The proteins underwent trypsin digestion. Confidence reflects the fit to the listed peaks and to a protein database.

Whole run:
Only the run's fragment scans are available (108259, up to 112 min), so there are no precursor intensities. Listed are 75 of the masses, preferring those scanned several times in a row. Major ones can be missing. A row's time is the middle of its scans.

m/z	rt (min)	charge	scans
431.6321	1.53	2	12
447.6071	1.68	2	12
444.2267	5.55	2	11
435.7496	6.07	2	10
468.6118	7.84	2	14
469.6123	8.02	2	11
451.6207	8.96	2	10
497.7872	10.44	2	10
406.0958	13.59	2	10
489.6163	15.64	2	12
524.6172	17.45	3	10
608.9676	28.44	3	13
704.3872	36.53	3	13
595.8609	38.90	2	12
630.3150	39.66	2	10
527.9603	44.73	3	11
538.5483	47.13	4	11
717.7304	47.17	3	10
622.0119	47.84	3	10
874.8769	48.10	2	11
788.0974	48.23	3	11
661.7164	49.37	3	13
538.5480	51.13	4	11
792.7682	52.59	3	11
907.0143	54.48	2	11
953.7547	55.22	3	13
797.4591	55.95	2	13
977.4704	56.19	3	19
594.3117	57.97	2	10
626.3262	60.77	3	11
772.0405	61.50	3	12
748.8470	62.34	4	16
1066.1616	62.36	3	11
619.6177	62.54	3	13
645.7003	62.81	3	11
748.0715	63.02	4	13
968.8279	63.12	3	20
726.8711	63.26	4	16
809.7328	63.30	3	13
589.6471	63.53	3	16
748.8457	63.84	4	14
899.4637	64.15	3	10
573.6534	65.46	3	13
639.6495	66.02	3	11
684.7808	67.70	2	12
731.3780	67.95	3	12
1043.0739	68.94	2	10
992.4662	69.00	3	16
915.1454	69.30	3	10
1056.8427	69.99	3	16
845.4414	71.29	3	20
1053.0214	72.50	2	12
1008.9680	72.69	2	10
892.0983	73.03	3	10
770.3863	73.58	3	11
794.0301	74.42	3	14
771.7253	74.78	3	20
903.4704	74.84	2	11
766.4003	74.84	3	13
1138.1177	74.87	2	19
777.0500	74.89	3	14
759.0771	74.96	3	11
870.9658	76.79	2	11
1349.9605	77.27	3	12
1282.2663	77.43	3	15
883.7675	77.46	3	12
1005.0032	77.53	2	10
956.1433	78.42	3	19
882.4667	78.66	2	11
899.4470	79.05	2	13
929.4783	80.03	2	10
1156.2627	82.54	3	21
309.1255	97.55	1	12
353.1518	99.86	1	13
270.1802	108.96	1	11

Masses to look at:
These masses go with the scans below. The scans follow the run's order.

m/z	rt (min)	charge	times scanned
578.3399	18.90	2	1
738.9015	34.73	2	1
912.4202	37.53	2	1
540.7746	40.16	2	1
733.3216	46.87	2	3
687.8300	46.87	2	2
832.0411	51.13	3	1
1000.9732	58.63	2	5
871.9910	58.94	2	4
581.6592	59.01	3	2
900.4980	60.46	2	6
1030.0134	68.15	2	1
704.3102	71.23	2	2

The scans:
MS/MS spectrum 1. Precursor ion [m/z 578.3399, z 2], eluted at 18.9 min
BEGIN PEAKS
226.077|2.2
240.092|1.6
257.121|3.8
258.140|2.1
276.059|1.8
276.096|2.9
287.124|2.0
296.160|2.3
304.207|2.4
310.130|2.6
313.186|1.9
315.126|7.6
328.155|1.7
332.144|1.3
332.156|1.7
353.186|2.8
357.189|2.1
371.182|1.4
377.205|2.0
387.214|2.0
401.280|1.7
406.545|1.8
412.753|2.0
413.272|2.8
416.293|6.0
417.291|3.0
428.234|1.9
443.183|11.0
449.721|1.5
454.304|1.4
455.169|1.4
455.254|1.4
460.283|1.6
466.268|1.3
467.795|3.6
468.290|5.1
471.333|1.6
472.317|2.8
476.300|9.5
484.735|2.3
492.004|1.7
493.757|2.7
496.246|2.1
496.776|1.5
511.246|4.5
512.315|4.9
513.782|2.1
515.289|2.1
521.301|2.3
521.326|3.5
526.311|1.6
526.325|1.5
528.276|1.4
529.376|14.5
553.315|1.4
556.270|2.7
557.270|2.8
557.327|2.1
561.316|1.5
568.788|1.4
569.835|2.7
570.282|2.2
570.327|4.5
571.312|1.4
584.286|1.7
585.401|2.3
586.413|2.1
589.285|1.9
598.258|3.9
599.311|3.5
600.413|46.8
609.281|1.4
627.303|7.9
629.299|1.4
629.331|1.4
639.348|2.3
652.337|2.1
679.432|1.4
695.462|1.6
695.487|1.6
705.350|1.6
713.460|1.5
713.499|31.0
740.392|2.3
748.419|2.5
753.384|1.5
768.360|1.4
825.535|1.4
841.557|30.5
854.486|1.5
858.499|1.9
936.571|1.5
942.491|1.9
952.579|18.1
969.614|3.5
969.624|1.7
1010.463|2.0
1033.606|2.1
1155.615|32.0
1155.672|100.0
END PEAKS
Peptide: DAQQLAIIRK
P(correct): 0.99
Peaks accounted for: y3 +IRK = 416.293 | y4 +I = 529.376 | y5 +A = 600.413 | y6 +L = 713.499 | y7 +Q = 841.557 | y8 +Q = 969.624 | b3 +DAQ = 315.126 | b4 +Q = 443.183 | b5 +L = 556.270 | b6 +A = 627.303 | b7 +I = 740.392 | y8-NH3 = 952.579 | y9-NH3++ = 512.315 | b9-NH3++ = 496.776 | a5 = 528.276 | a6 = 599.311 | prec-NH3++ = 569.835 | prec = 1155.672 | internal QLA = 313.186

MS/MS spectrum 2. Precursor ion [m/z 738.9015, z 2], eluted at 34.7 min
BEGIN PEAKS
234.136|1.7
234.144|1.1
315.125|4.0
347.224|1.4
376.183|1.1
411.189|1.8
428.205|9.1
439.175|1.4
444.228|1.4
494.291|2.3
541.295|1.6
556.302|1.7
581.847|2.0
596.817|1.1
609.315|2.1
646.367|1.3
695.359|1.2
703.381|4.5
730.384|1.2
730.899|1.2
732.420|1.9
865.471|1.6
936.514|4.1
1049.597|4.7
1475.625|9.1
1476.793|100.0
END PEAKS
Peptide: ANEILAQKDFLSK
P(correct): 0.99
Peaks accounted for: y2 +SK = 234.144 | y3 +L = 347.224 | y4 +F = 494.291 | y5 +D = 609.315 | y7 +QK = 865.471 | y8 +A = 936.514 | y9 +L = 1049.597 | y10++ +I = 581.847 | y11++ +E = 646.367 | y12++ +N = 703.381 | b3 +ANE = 315.125 | b4 +I = 428.205 | b5 +L = 541.295 | b4-NH3 = 411.189 | prec-NH3++ = 730.384 | prec = 1476.793 | internal DFL = 376.183

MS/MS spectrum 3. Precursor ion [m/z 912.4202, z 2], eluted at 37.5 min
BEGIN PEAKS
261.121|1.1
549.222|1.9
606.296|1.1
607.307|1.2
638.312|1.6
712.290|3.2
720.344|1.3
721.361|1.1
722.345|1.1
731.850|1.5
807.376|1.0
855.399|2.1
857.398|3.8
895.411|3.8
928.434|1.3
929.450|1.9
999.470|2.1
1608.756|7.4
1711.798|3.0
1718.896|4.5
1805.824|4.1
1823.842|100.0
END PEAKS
Peptide: NTFGEYLAAHNMTQAR
P(correct): 0.99
Peaks accounted for: y5 = 606.296 | y6 +N = 720.344 | y7 +H = 857.398 | y8 +A = 928.434 | y9 +A = 999.470 | y11++ +YL = 638.312 | y14 +FGE = 1608.756 | y15++ +T = 855.399 | b5 = 549.222 | b6 +Y = 712.290 | y13-H2O++ = 722.345 | prec = 1823.842

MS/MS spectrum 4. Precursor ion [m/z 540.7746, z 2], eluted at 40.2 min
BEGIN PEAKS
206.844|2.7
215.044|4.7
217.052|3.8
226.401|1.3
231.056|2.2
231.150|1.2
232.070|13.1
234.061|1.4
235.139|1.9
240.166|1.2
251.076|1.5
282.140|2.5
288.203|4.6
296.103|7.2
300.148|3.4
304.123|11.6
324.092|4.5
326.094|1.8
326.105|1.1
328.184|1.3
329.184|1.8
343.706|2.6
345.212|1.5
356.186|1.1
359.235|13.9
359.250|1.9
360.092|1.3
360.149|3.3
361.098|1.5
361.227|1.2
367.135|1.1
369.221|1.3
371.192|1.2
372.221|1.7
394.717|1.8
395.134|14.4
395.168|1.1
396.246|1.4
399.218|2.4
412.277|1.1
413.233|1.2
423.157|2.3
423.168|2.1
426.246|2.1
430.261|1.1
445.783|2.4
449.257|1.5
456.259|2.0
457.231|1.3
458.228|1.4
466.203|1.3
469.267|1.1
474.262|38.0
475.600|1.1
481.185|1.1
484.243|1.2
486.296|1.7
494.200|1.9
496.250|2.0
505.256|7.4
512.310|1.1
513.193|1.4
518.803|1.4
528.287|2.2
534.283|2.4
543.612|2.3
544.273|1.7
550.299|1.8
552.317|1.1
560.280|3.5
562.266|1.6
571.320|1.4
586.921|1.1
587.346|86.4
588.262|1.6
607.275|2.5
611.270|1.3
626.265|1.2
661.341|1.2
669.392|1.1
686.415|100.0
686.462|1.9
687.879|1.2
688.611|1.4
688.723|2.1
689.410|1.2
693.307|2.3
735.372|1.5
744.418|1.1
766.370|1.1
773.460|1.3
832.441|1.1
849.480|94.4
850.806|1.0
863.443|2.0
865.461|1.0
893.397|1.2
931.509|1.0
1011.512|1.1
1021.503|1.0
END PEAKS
Peptide: AC(cam)YVLDAIR
P(correct): 0.99
Peaks accounted for: y2 +IR = 288.203 | y3 +A = 359.235 | y4 +D = 474.262 | y5 +L = 587.346 | y6 +V = 686.415 | y6++ = 343.706 | y7 +Y = 849.480 | y8++ +C(cam) = 505.256 | b2 +AC(cam) = 232.070 | b3 +Y = 395.134 | b4 +V = 494.200 | b5 +L = 607.275 | y4-H2O = 456.259 | y4-NH3 = 457.231 | y6-NH3 = 669.392 | y7-NH3 = 832.441 | y8-H2O++ = 496.250 | a3 = 367.135 | internal VLD = 328.184 | internal VLDA = 399.218 | internal LDAI = 413.233 | internal C(cam)YV = 423.168

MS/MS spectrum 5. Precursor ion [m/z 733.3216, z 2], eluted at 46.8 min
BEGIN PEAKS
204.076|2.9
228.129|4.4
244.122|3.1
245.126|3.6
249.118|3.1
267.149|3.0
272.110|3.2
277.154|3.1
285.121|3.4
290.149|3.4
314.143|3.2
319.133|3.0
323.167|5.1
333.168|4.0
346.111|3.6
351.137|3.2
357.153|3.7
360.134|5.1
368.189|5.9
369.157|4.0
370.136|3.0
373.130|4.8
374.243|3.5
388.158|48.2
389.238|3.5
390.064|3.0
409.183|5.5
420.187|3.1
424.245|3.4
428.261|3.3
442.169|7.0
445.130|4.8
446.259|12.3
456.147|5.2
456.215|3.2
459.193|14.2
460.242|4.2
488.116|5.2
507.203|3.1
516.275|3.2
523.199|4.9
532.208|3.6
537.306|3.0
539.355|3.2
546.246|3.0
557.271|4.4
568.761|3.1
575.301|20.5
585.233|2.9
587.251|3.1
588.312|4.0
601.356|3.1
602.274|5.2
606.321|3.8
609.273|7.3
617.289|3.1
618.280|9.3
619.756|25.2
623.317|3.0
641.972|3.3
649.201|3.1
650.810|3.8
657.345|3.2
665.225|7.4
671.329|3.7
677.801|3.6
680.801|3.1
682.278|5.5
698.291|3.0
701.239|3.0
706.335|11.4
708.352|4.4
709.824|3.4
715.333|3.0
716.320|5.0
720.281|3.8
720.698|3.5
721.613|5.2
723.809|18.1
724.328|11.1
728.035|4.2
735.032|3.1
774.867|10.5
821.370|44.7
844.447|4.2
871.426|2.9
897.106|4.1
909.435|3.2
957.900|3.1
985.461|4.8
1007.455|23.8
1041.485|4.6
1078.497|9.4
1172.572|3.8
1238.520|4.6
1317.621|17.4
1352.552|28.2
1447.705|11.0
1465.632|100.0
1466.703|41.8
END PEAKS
Peptide: LNC(cam)AWDMEGLEK
P(correct): 0.99
Peaks accounted for: y3 +LEK = 389.238 | y4 +G = 446.259 | y5 +E = 575.301 | y6 +M = 706.335 | y7 +D = 821.370 | y8 +W = 1007.455 | y9 +A = 1078.497 | y10 +C(cam) = 1238.520 | y10++ = 619.756 | y11 +N = 1352.552 | b3 +LNC(cam) = 388.158 | b4 +A = 459.193 | b4-NH3 = 442.169 | prec-H2O++ = 724.328 | prec = 1465.632

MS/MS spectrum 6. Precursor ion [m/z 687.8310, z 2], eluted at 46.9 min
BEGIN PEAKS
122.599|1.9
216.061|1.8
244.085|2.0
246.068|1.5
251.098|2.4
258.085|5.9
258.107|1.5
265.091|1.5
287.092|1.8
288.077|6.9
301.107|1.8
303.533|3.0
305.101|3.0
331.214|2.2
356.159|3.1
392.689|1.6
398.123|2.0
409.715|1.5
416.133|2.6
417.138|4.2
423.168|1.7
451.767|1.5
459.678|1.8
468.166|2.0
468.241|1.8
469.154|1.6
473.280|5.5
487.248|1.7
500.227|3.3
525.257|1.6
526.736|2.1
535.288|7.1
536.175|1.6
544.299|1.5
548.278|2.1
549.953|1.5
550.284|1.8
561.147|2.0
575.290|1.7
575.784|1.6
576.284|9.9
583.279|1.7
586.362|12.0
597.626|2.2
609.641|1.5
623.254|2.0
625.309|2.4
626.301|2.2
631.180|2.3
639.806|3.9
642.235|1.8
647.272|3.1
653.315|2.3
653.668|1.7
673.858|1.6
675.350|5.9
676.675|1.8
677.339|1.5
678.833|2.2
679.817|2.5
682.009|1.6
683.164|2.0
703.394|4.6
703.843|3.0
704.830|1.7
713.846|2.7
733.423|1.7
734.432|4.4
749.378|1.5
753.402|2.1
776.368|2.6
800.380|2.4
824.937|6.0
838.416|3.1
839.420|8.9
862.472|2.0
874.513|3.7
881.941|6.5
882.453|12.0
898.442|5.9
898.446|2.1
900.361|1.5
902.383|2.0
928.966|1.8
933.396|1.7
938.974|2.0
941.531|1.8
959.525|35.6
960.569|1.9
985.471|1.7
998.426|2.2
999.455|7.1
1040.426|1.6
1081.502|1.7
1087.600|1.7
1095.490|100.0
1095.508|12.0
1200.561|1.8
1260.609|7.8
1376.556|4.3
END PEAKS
Peptide: DGDQPEFLQAVR
P(correct): 0.99
Peaks accounted for: y4 = 473.280 | y5 +L = 586.362 | y6 +F = 733.423 | y7 +E = 862.472 | y8 +P = 959.525 | y9 +Q = 1087.600 | y9++ = 544.299 | b3 +DGD = 288.077 | b4 +Q = 416.133 | b6 +PE = 642.235 | b8 +FL = 902.383 | b11 +QAV = 1200.561 | y8-H2O = 941.531 | y9-H2O++ = 535.288 | b4-H2O = 398.123 | prec-H2O++ = 678.833
Likely interfering peptide: DYPC(cam)YVTGWGR, 2+, precursor 687.29. Ions: b4 = 536.175 | y5 = 576.284 | y6 = 675.350 | y7 = 838.416 | y9 = 1095.490

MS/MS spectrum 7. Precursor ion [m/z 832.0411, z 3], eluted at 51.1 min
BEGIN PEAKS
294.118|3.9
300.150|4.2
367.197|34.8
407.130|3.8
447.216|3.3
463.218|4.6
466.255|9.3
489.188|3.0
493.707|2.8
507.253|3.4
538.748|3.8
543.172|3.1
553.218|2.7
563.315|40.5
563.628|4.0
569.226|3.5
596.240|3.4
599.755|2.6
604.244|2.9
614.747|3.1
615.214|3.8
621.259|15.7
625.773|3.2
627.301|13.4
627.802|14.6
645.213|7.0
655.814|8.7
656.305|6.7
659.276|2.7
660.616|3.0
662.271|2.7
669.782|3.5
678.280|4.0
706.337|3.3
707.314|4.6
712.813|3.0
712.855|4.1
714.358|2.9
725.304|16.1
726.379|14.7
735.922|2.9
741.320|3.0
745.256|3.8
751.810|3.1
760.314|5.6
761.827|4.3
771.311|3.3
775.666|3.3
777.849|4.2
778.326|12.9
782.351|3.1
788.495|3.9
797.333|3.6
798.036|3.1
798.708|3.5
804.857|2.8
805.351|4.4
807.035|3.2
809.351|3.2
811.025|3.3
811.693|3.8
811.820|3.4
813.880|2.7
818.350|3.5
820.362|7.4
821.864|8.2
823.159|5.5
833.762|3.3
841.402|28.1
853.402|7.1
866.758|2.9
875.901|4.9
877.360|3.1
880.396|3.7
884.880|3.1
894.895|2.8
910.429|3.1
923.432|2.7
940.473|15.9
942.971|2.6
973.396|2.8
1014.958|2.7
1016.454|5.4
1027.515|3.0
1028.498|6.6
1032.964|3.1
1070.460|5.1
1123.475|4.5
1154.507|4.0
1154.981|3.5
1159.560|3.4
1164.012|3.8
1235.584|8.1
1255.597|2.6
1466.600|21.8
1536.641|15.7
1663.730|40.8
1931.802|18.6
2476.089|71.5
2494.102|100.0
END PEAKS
Peptide: GLEYKDFGC(cam)NGPESVDYPVYGK
P(correct): 0.99
Peaks accounted for: y3 +YGK = 367.197 | y4 +V = 466.255 | y5 +P = 563.315 | y6 +Y = 726.379 | y7 +D = 841.402 | y8 +V = 940.473 | y9 +S = 1027.515 | y11++ +PE = 627.301 | y12++ +G = 655.814 | y16++ = 894.895 | y18++ +KD = 1016.454 | b3 +GLE = 300.150 | b4 +Y = 463.218 | b6 +KD = 706.337 | b7 +F = 853.402 | b8 +G = 910.429 | b9 +C(cam) = 1070.460 | b11++ +NG = 621.259 | b12++ +P = 669.782 | b16++ = 884.880 | b17 +Y = 1931.802 | y8-NH3 = 923.432 | y11-H2O = 1235.584 | b13-H2O++ = 725.304 | b14-H2O = 1536.641 | b15-H2O++ = 818.350 | prec = 2494.102 | y11++ M+1 = 627.802

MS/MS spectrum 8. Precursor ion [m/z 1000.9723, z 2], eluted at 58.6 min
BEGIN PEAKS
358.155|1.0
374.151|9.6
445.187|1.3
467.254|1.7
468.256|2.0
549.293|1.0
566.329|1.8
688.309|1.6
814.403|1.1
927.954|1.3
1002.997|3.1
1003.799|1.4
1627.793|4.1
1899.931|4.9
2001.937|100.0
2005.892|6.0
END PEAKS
Peptide: VPGNVVENFEDIDKAPEE
P(correct): 0.90
Peaks accounted for: y3 +PEE = 374.151 | y4 +A = 445.187 | y6 +DK = 688.309 | b5 = 467.254 | b6 +V = 566.329 | b15 = 1627.793 | b15++ = 814.403 | b6-NH3 = 549.293

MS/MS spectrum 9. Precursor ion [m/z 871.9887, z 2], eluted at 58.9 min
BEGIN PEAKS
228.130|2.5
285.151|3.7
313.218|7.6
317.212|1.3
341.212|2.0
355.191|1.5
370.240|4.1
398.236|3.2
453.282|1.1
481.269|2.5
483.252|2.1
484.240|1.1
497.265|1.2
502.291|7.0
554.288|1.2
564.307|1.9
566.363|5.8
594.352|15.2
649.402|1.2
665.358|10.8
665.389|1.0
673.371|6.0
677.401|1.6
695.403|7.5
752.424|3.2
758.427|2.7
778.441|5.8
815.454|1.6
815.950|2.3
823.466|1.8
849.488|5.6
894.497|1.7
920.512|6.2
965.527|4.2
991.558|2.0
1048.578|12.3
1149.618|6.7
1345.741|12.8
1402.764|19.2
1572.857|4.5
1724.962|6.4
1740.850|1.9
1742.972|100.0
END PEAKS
Peptide: IGGIGPVTGAAAIYGQAVK
P(correct): 0.99
Peaks accounted for: y3 +AVK = 317.212 | y5 +GQ = 502.291 | y6 +Y = 665.358 | y7 +I = 778.441 | y8 +A = 849.488 | y9 +A = 920.512 | y10 +A = 991.558 | y11 +G = 1048.578 | y12 +T = 1149.618 | y14 +PV = 1345.741 | y14++ = 673.371 | y15 +G = 1402.764 | y16++ +I = 758.427 | y17 +G = 1572.857 | y18++ +G = 815.454 | b3 +IGG = 228.130 | b4 +I = 341.212 | b5 +G = 398.236 | b7 +PV = 594.352 | b8 +T = 695.403 | b9 +G = 752.424 | b10 +A = 823.466 | b11 +A = 894.497 | b12 +A = 965.527 | b8-H2O = 677.401 | a4 = 313.218 | a5 = 370.240 | a7 = 566.363 | prec = 1742.972 | internal GGIG = 285.151 | internal PVTGAA = 497.265 | y18++ M+1 = 815.950

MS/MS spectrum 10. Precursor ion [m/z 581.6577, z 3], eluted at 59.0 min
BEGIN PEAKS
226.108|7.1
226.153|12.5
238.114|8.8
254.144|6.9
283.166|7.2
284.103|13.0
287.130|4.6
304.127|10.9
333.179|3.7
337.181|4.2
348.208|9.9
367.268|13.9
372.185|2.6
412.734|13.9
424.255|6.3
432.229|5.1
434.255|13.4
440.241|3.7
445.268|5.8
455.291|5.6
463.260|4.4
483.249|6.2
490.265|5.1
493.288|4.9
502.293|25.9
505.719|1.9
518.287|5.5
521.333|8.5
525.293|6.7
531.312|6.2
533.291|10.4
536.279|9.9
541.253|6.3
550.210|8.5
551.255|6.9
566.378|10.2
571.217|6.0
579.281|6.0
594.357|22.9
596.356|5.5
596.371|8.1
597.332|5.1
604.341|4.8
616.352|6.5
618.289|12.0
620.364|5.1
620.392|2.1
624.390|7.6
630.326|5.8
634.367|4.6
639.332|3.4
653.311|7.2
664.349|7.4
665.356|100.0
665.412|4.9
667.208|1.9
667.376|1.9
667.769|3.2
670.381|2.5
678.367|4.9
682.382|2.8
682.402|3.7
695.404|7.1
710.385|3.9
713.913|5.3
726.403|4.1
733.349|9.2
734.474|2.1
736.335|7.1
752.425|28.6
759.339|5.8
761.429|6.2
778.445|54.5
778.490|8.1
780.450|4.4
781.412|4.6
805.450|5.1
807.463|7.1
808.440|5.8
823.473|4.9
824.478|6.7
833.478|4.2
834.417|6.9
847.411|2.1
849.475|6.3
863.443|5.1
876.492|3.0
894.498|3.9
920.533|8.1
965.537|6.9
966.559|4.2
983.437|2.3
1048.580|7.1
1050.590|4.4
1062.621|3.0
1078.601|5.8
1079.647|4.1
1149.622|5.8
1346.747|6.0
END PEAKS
Same neutral mass as scan 9, at another charge and at about the same time. Recurring here: that scan's b11, b12, y5, y6, y7, y8, y11 and y12.
Peptide: IGGIGPVTGAAAIYGQAVK
P(correct): 0.90
Peaks accounted for: y4 = 445.268 | y5 +G = 502.293 | y6 +Y = 665.356 | y6++ = 333.179 | y7 +I = 778.445 | y8 +A = 849.475 | y11 +GAA = 1048.580 | y12 +T = 1149.622 | b7 = 594.357 | b8 +T = 695.404 | b9 +G = 752.425 | b10 +A = 823.473 | b11 +A = 894.498 | b12 +A = 965.537 | b13 +I = 1078.601 | b10-H2O = 805.450 | b11-H2O = 876.492

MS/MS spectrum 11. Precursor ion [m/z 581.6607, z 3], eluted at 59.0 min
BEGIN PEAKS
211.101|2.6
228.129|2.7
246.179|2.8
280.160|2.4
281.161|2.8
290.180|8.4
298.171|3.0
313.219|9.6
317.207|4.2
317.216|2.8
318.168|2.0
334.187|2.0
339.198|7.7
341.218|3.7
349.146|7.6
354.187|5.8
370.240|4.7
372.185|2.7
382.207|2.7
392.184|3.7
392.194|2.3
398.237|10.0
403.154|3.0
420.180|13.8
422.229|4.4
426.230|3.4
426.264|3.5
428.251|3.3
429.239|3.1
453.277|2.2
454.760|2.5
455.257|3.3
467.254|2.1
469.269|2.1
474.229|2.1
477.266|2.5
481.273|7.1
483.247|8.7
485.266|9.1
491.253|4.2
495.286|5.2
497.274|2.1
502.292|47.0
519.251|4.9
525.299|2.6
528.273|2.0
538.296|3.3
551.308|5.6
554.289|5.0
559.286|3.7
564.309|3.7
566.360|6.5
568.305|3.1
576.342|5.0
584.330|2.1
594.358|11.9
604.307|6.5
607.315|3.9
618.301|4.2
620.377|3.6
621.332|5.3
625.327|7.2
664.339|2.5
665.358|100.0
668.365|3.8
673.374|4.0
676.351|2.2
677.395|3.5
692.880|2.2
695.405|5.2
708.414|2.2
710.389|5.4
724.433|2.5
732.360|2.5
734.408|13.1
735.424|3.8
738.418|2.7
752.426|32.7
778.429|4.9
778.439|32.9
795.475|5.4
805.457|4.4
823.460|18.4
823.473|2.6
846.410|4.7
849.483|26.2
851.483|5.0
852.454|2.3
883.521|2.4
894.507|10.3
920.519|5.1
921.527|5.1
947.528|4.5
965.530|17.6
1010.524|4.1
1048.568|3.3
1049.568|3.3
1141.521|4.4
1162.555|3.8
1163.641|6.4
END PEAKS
Same neutral mass as scan 9, at another charge and at about the same time. Shared peaks include that scan's y3, y5, y6, y7, y8, y9, y11 and y14++.
Peptide: IGGIGPVTGAAAIYGQAVK
P(correct): 0.99
Peaks accounted for: y2 +VK = 246.179 | y3 +A = 317.216 | y5 +GQ = 502.292 | y6 +Y = 665.358 | y7 +I = 778.439 | y8 +A = 849.483 | y9 +A = 920.519 | y11 +GA = 1048.568 | y14++ +PVT = 673.374 | b3 +IGG = 228.129 | b4 +I = 341.218 | b5 +G = 398.237 | b6 +P = 495.286 | b7 +V = 594.358 | b8 +T = 695.405 | b9 +G = 752.426 | b10 +A = 823.473 | b11 +A = 894.507 | b12 +A = 965.530 | y4-NH3 = 428.251 | y5-NH3 = 485.266 | y15-H2O++ = 692.880 | y17-NH3++ = 778.429 | b7-H2O = 576.342 | b8-H2O = 677.395 | b9-H2O = 734.408 | b10-H2O = 805.457 | b12-H2O = 947.528 | a4 = 313.219 | a5 = 370.240 | a7 = 566.360 | a9 = 724.433 | internal YGQ = 349.146 | internal PVTGA = 426.230 | y9 M+1 = 921.527 | y11 M+1 = 1049.568

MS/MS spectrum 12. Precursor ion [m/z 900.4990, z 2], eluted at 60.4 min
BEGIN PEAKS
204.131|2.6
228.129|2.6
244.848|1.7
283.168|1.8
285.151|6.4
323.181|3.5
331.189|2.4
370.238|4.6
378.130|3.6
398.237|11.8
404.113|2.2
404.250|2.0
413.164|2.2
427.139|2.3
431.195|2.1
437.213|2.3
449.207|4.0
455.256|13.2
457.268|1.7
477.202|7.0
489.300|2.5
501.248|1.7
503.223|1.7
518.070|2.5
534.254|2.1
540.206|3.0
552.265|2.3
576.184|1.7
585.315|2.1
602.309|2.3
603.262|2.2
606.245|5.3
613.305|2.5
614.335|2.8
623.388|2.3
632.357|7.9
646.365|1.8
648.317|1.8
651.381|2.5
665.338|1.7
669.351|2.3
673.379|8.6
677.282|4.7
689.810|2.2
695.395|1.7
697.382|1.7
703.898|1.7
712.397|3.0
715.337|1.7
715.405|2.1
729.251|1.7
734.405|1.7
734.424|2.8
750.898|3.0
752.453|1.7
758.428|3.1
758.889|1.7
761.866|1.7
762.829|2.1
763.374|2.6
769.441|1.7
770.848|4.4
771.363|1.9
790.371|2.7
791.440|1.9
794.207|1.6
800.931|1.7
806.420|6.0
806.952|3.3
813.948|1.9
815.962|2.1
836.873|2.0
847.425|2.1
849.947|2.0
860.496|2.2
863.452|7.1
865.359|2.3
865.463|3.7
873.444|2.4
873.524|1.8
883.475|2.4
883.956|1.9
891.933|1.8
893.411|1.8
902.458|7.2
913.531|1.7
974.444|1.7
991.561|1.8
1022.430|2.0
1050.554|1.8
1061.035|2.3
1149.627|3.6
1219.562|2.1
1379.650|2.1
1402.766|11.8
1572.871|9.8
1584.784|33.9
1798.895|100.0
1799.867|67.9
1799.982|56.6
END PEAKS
Peptide: (cam)-IGGIGPVTGAAAIYGQAVK
P(correct): 0.40
Peaks accounted for: y10 = 991.561 | y12 +TG = 1149.627 | y14++ +PV = 673.379 | y15 +G = 1402.766 | y16++ +I = 758.428 | y17 +G = 1572.871 | b3 +(cam)-IGG = 285.151 | b4 +I = 398.237 | b5 +G = 455.256 | b7 +PV = 651.381 | y18-NH3++ = 806.952 | b8-H2O = 734.424 | b9-H2O = 791.440 | a7 = 623.388

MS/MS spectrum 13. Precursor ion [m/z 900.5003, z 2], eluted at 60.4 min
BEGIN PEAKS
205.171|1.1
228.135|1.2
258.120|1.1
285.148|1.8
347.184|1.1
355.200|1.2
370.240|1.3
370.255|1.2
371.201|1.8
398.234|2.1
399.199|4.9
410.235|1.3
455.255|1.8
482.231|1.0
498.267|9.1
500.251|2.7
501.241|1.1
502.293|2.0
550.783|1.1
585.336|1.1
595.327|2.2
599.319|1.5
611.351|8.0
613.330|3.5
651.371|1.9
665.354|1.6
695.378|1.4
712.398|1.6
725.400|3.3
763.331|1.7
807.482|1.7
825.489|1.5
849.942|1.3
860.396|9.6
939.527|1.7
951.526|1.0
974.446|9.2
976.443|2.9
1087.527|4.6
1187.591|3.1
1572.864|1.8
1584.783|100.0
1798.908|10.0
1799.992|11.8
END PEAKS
Peptide: (cam)-IGGIGPVTGAAAIYGQAVK
P(correct): 0.40
Peaks accounted for: y5 = 502.293 | y6 +Y = 665.354 | y17 = 1572.864 | b2 +(cam)-IG = 228.135 | b3 +G = 285.148 | b4 +I = 398.234 | b5 +G = 455.255 | b7 +PV = 651.371 | b11 = 951.526 | a4 = 370.240 | prec = 1799.992

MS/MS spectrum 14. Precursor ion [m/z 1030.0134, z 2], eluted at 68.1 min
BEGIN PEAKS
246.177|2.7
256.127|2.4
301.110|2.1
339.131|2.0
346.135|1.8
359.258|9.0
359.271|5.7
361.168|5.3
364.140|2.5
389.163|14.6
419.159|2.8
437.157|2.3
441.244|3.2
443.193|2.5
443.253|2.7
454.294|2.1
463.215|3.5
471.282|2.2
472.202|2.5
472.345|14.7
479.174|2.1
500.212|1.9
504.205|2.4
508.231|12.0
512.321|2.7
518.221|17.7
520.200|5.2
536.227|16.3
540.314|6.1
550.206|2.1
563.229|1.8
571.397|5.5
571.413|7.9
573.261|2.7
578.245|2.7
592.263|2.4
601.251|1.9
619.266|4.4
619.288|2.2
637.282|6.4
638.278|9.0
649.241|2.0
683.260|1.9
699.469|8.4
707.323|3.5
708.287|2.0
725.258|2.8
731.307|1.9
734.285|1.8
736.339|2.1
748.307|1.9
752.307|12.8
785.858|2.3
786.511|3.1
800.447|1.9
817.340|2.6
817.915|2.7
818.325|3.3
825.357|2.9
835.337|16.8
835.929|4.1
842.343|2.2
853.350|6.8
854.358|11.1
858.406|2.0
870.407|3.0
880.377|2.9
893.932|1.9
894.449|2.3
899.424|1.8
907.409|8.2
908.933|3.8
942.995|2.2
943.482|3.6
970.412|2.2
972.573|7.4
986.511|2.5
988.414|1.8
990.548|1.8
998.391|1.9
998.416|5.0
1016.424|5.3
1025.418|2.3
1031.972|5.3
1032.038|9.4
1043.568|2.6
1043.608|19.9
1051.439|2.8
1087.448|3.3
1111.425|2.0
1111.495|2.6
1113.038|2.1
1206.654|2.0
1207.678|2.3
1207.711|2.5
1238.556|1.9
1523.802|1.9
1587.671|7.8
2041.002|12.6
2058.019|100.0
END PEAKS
Peptide: SSVDFTDTYADASQVIIVK
P(correct): 0.99
Peaks accounted for: y2 +VK = 246.177 | y3 +I = 359.271 | y4 +I = 472.345 | y5 +V = 571.413 | y6 +Q = 699.469 | y7 +S = 786.511 | y9 +DA = 972.573 | y10 +A = 1043.608 | y11 +Y = 1206.654 | y14 +TDT = 1523.802 | y15++ +F = 835.929 | y17++ +VD = 942.995 | y18++ +S = 986.511 | b4 = 389.163 | b5 +F = 536.227 | b6 +T = 637.282 | b7 +D = 752.307 | b8 +T = 853.350 | b9 +Y = 1016.424 | b10 +A = 1087.448 | b15 = 1587.671 | b3-H2O = 256.127 | b5-H2O = 518.221 | b6-H2O = 619.266 | b7-H2O = 734.285 | b8-H2O = 835.337 | b9-H2O = 998.416 | a4 = 361.168 | a8 = 825.357 | a9 = 988.414 | internal VDFT = 463.215 | internal DFTD = 479.174

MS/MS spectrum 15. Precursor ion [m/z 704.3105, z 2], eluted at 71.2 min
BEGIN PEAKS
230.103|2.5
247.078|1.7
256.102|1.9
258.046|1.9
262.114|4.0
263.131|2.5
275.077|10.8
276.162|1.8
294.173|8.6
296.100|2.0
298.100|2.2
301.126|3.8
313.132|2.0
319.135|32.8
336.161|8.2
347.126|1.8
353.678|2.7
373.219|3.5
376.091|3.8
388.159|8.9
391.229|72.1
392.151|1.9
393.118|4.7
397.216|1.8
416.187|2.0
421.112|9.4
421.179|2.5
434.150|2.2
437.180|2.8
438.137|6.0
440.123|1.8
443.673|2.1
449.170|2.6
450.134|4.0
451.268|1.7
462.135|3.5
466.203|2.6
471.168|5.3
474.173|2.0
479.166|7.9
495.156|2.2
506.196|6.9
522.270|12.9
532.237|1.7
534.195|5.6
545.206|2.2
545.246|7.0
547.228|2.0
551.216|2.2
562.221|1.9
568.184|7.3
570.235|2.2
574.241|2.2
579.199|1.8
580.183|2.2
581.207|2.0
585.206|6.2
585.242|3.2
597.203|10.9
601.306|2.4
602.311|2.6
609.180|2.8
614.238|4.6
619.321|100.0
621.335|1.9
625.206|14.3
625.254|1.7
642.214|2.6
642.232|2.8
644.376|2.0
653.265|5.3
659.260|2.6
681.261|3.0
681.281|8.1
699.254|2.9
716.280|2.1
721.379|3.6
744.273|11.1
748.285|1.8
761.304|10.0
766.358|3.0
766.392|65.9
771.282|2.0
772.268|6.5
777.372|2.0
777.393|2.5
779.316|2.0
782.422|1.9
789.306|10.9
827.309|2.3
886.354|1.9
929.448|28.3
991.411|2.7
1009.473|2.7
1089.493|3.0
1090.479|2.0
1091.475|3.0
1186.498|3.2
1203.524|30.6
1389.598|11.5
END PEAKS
Peptide: GFNC(cam)YFPMPFK
P(correct): 0.99
Peaks accounted for: y3 +PFK = 391.229 | y4 +M = 522.270 | y5 +P = 619.321 | y6 +F = 766.392 | y7 +Y = 929.448 | y8 +C(cam) = 1089.493 | y8++ = 545.246 | y9 +N = 1203.524 | b3 +GFN = 319.135 | b4 +C(cam) = 479.166 | b5 +Y = 642.232 | b6 +F = 789.306 | b7 +P = 886.354 | y3-H2O = 373.219 | y9-NH3 = 1186.498 | b3-H2O = 301.126 | b4-NH3 = 462.135 | b5-NH3 = 625.206 | b6-H2O = 771.282 | b6-NH3 = 772.268 | a5 = 614.238 | a6 = 761.304 | internal NC(cam) = 275.077 | internal C(cam)YF = 471.168 | internal FNC(cam)Y = 585.206

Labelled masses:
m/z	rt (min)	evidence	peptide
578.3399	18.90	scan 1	DAQQLAIIRK
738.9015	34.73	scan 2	ANEILAQKDFLSK
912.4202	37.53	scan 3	NTFGEYLAAHNMTQAR
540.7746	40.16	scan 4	AC(cam)YVLDAIR
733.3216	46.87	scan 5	LNC(cam)AWDMEGLEK
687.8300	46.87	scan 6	DGDQPEFLQAVR
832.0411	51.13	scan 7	GLEYKDFGC(cam)NGPESVDYPVYGK
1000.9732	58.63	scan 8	VPGNVVENFEDIDKAPEE
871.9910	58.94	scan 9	IGGIGPVTGAAAIYGQAVK
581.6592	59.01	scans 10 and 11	IGGIGPVTGAAAIYGQAVK
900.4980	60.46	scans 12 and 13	(cam)-IGGIGPVTGAAAIYGQAVK (only a guess)
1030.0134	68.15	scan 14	SSVDFTDTYADASQVIIVK
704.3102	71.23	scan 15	GFNC(cam)YFPMPFK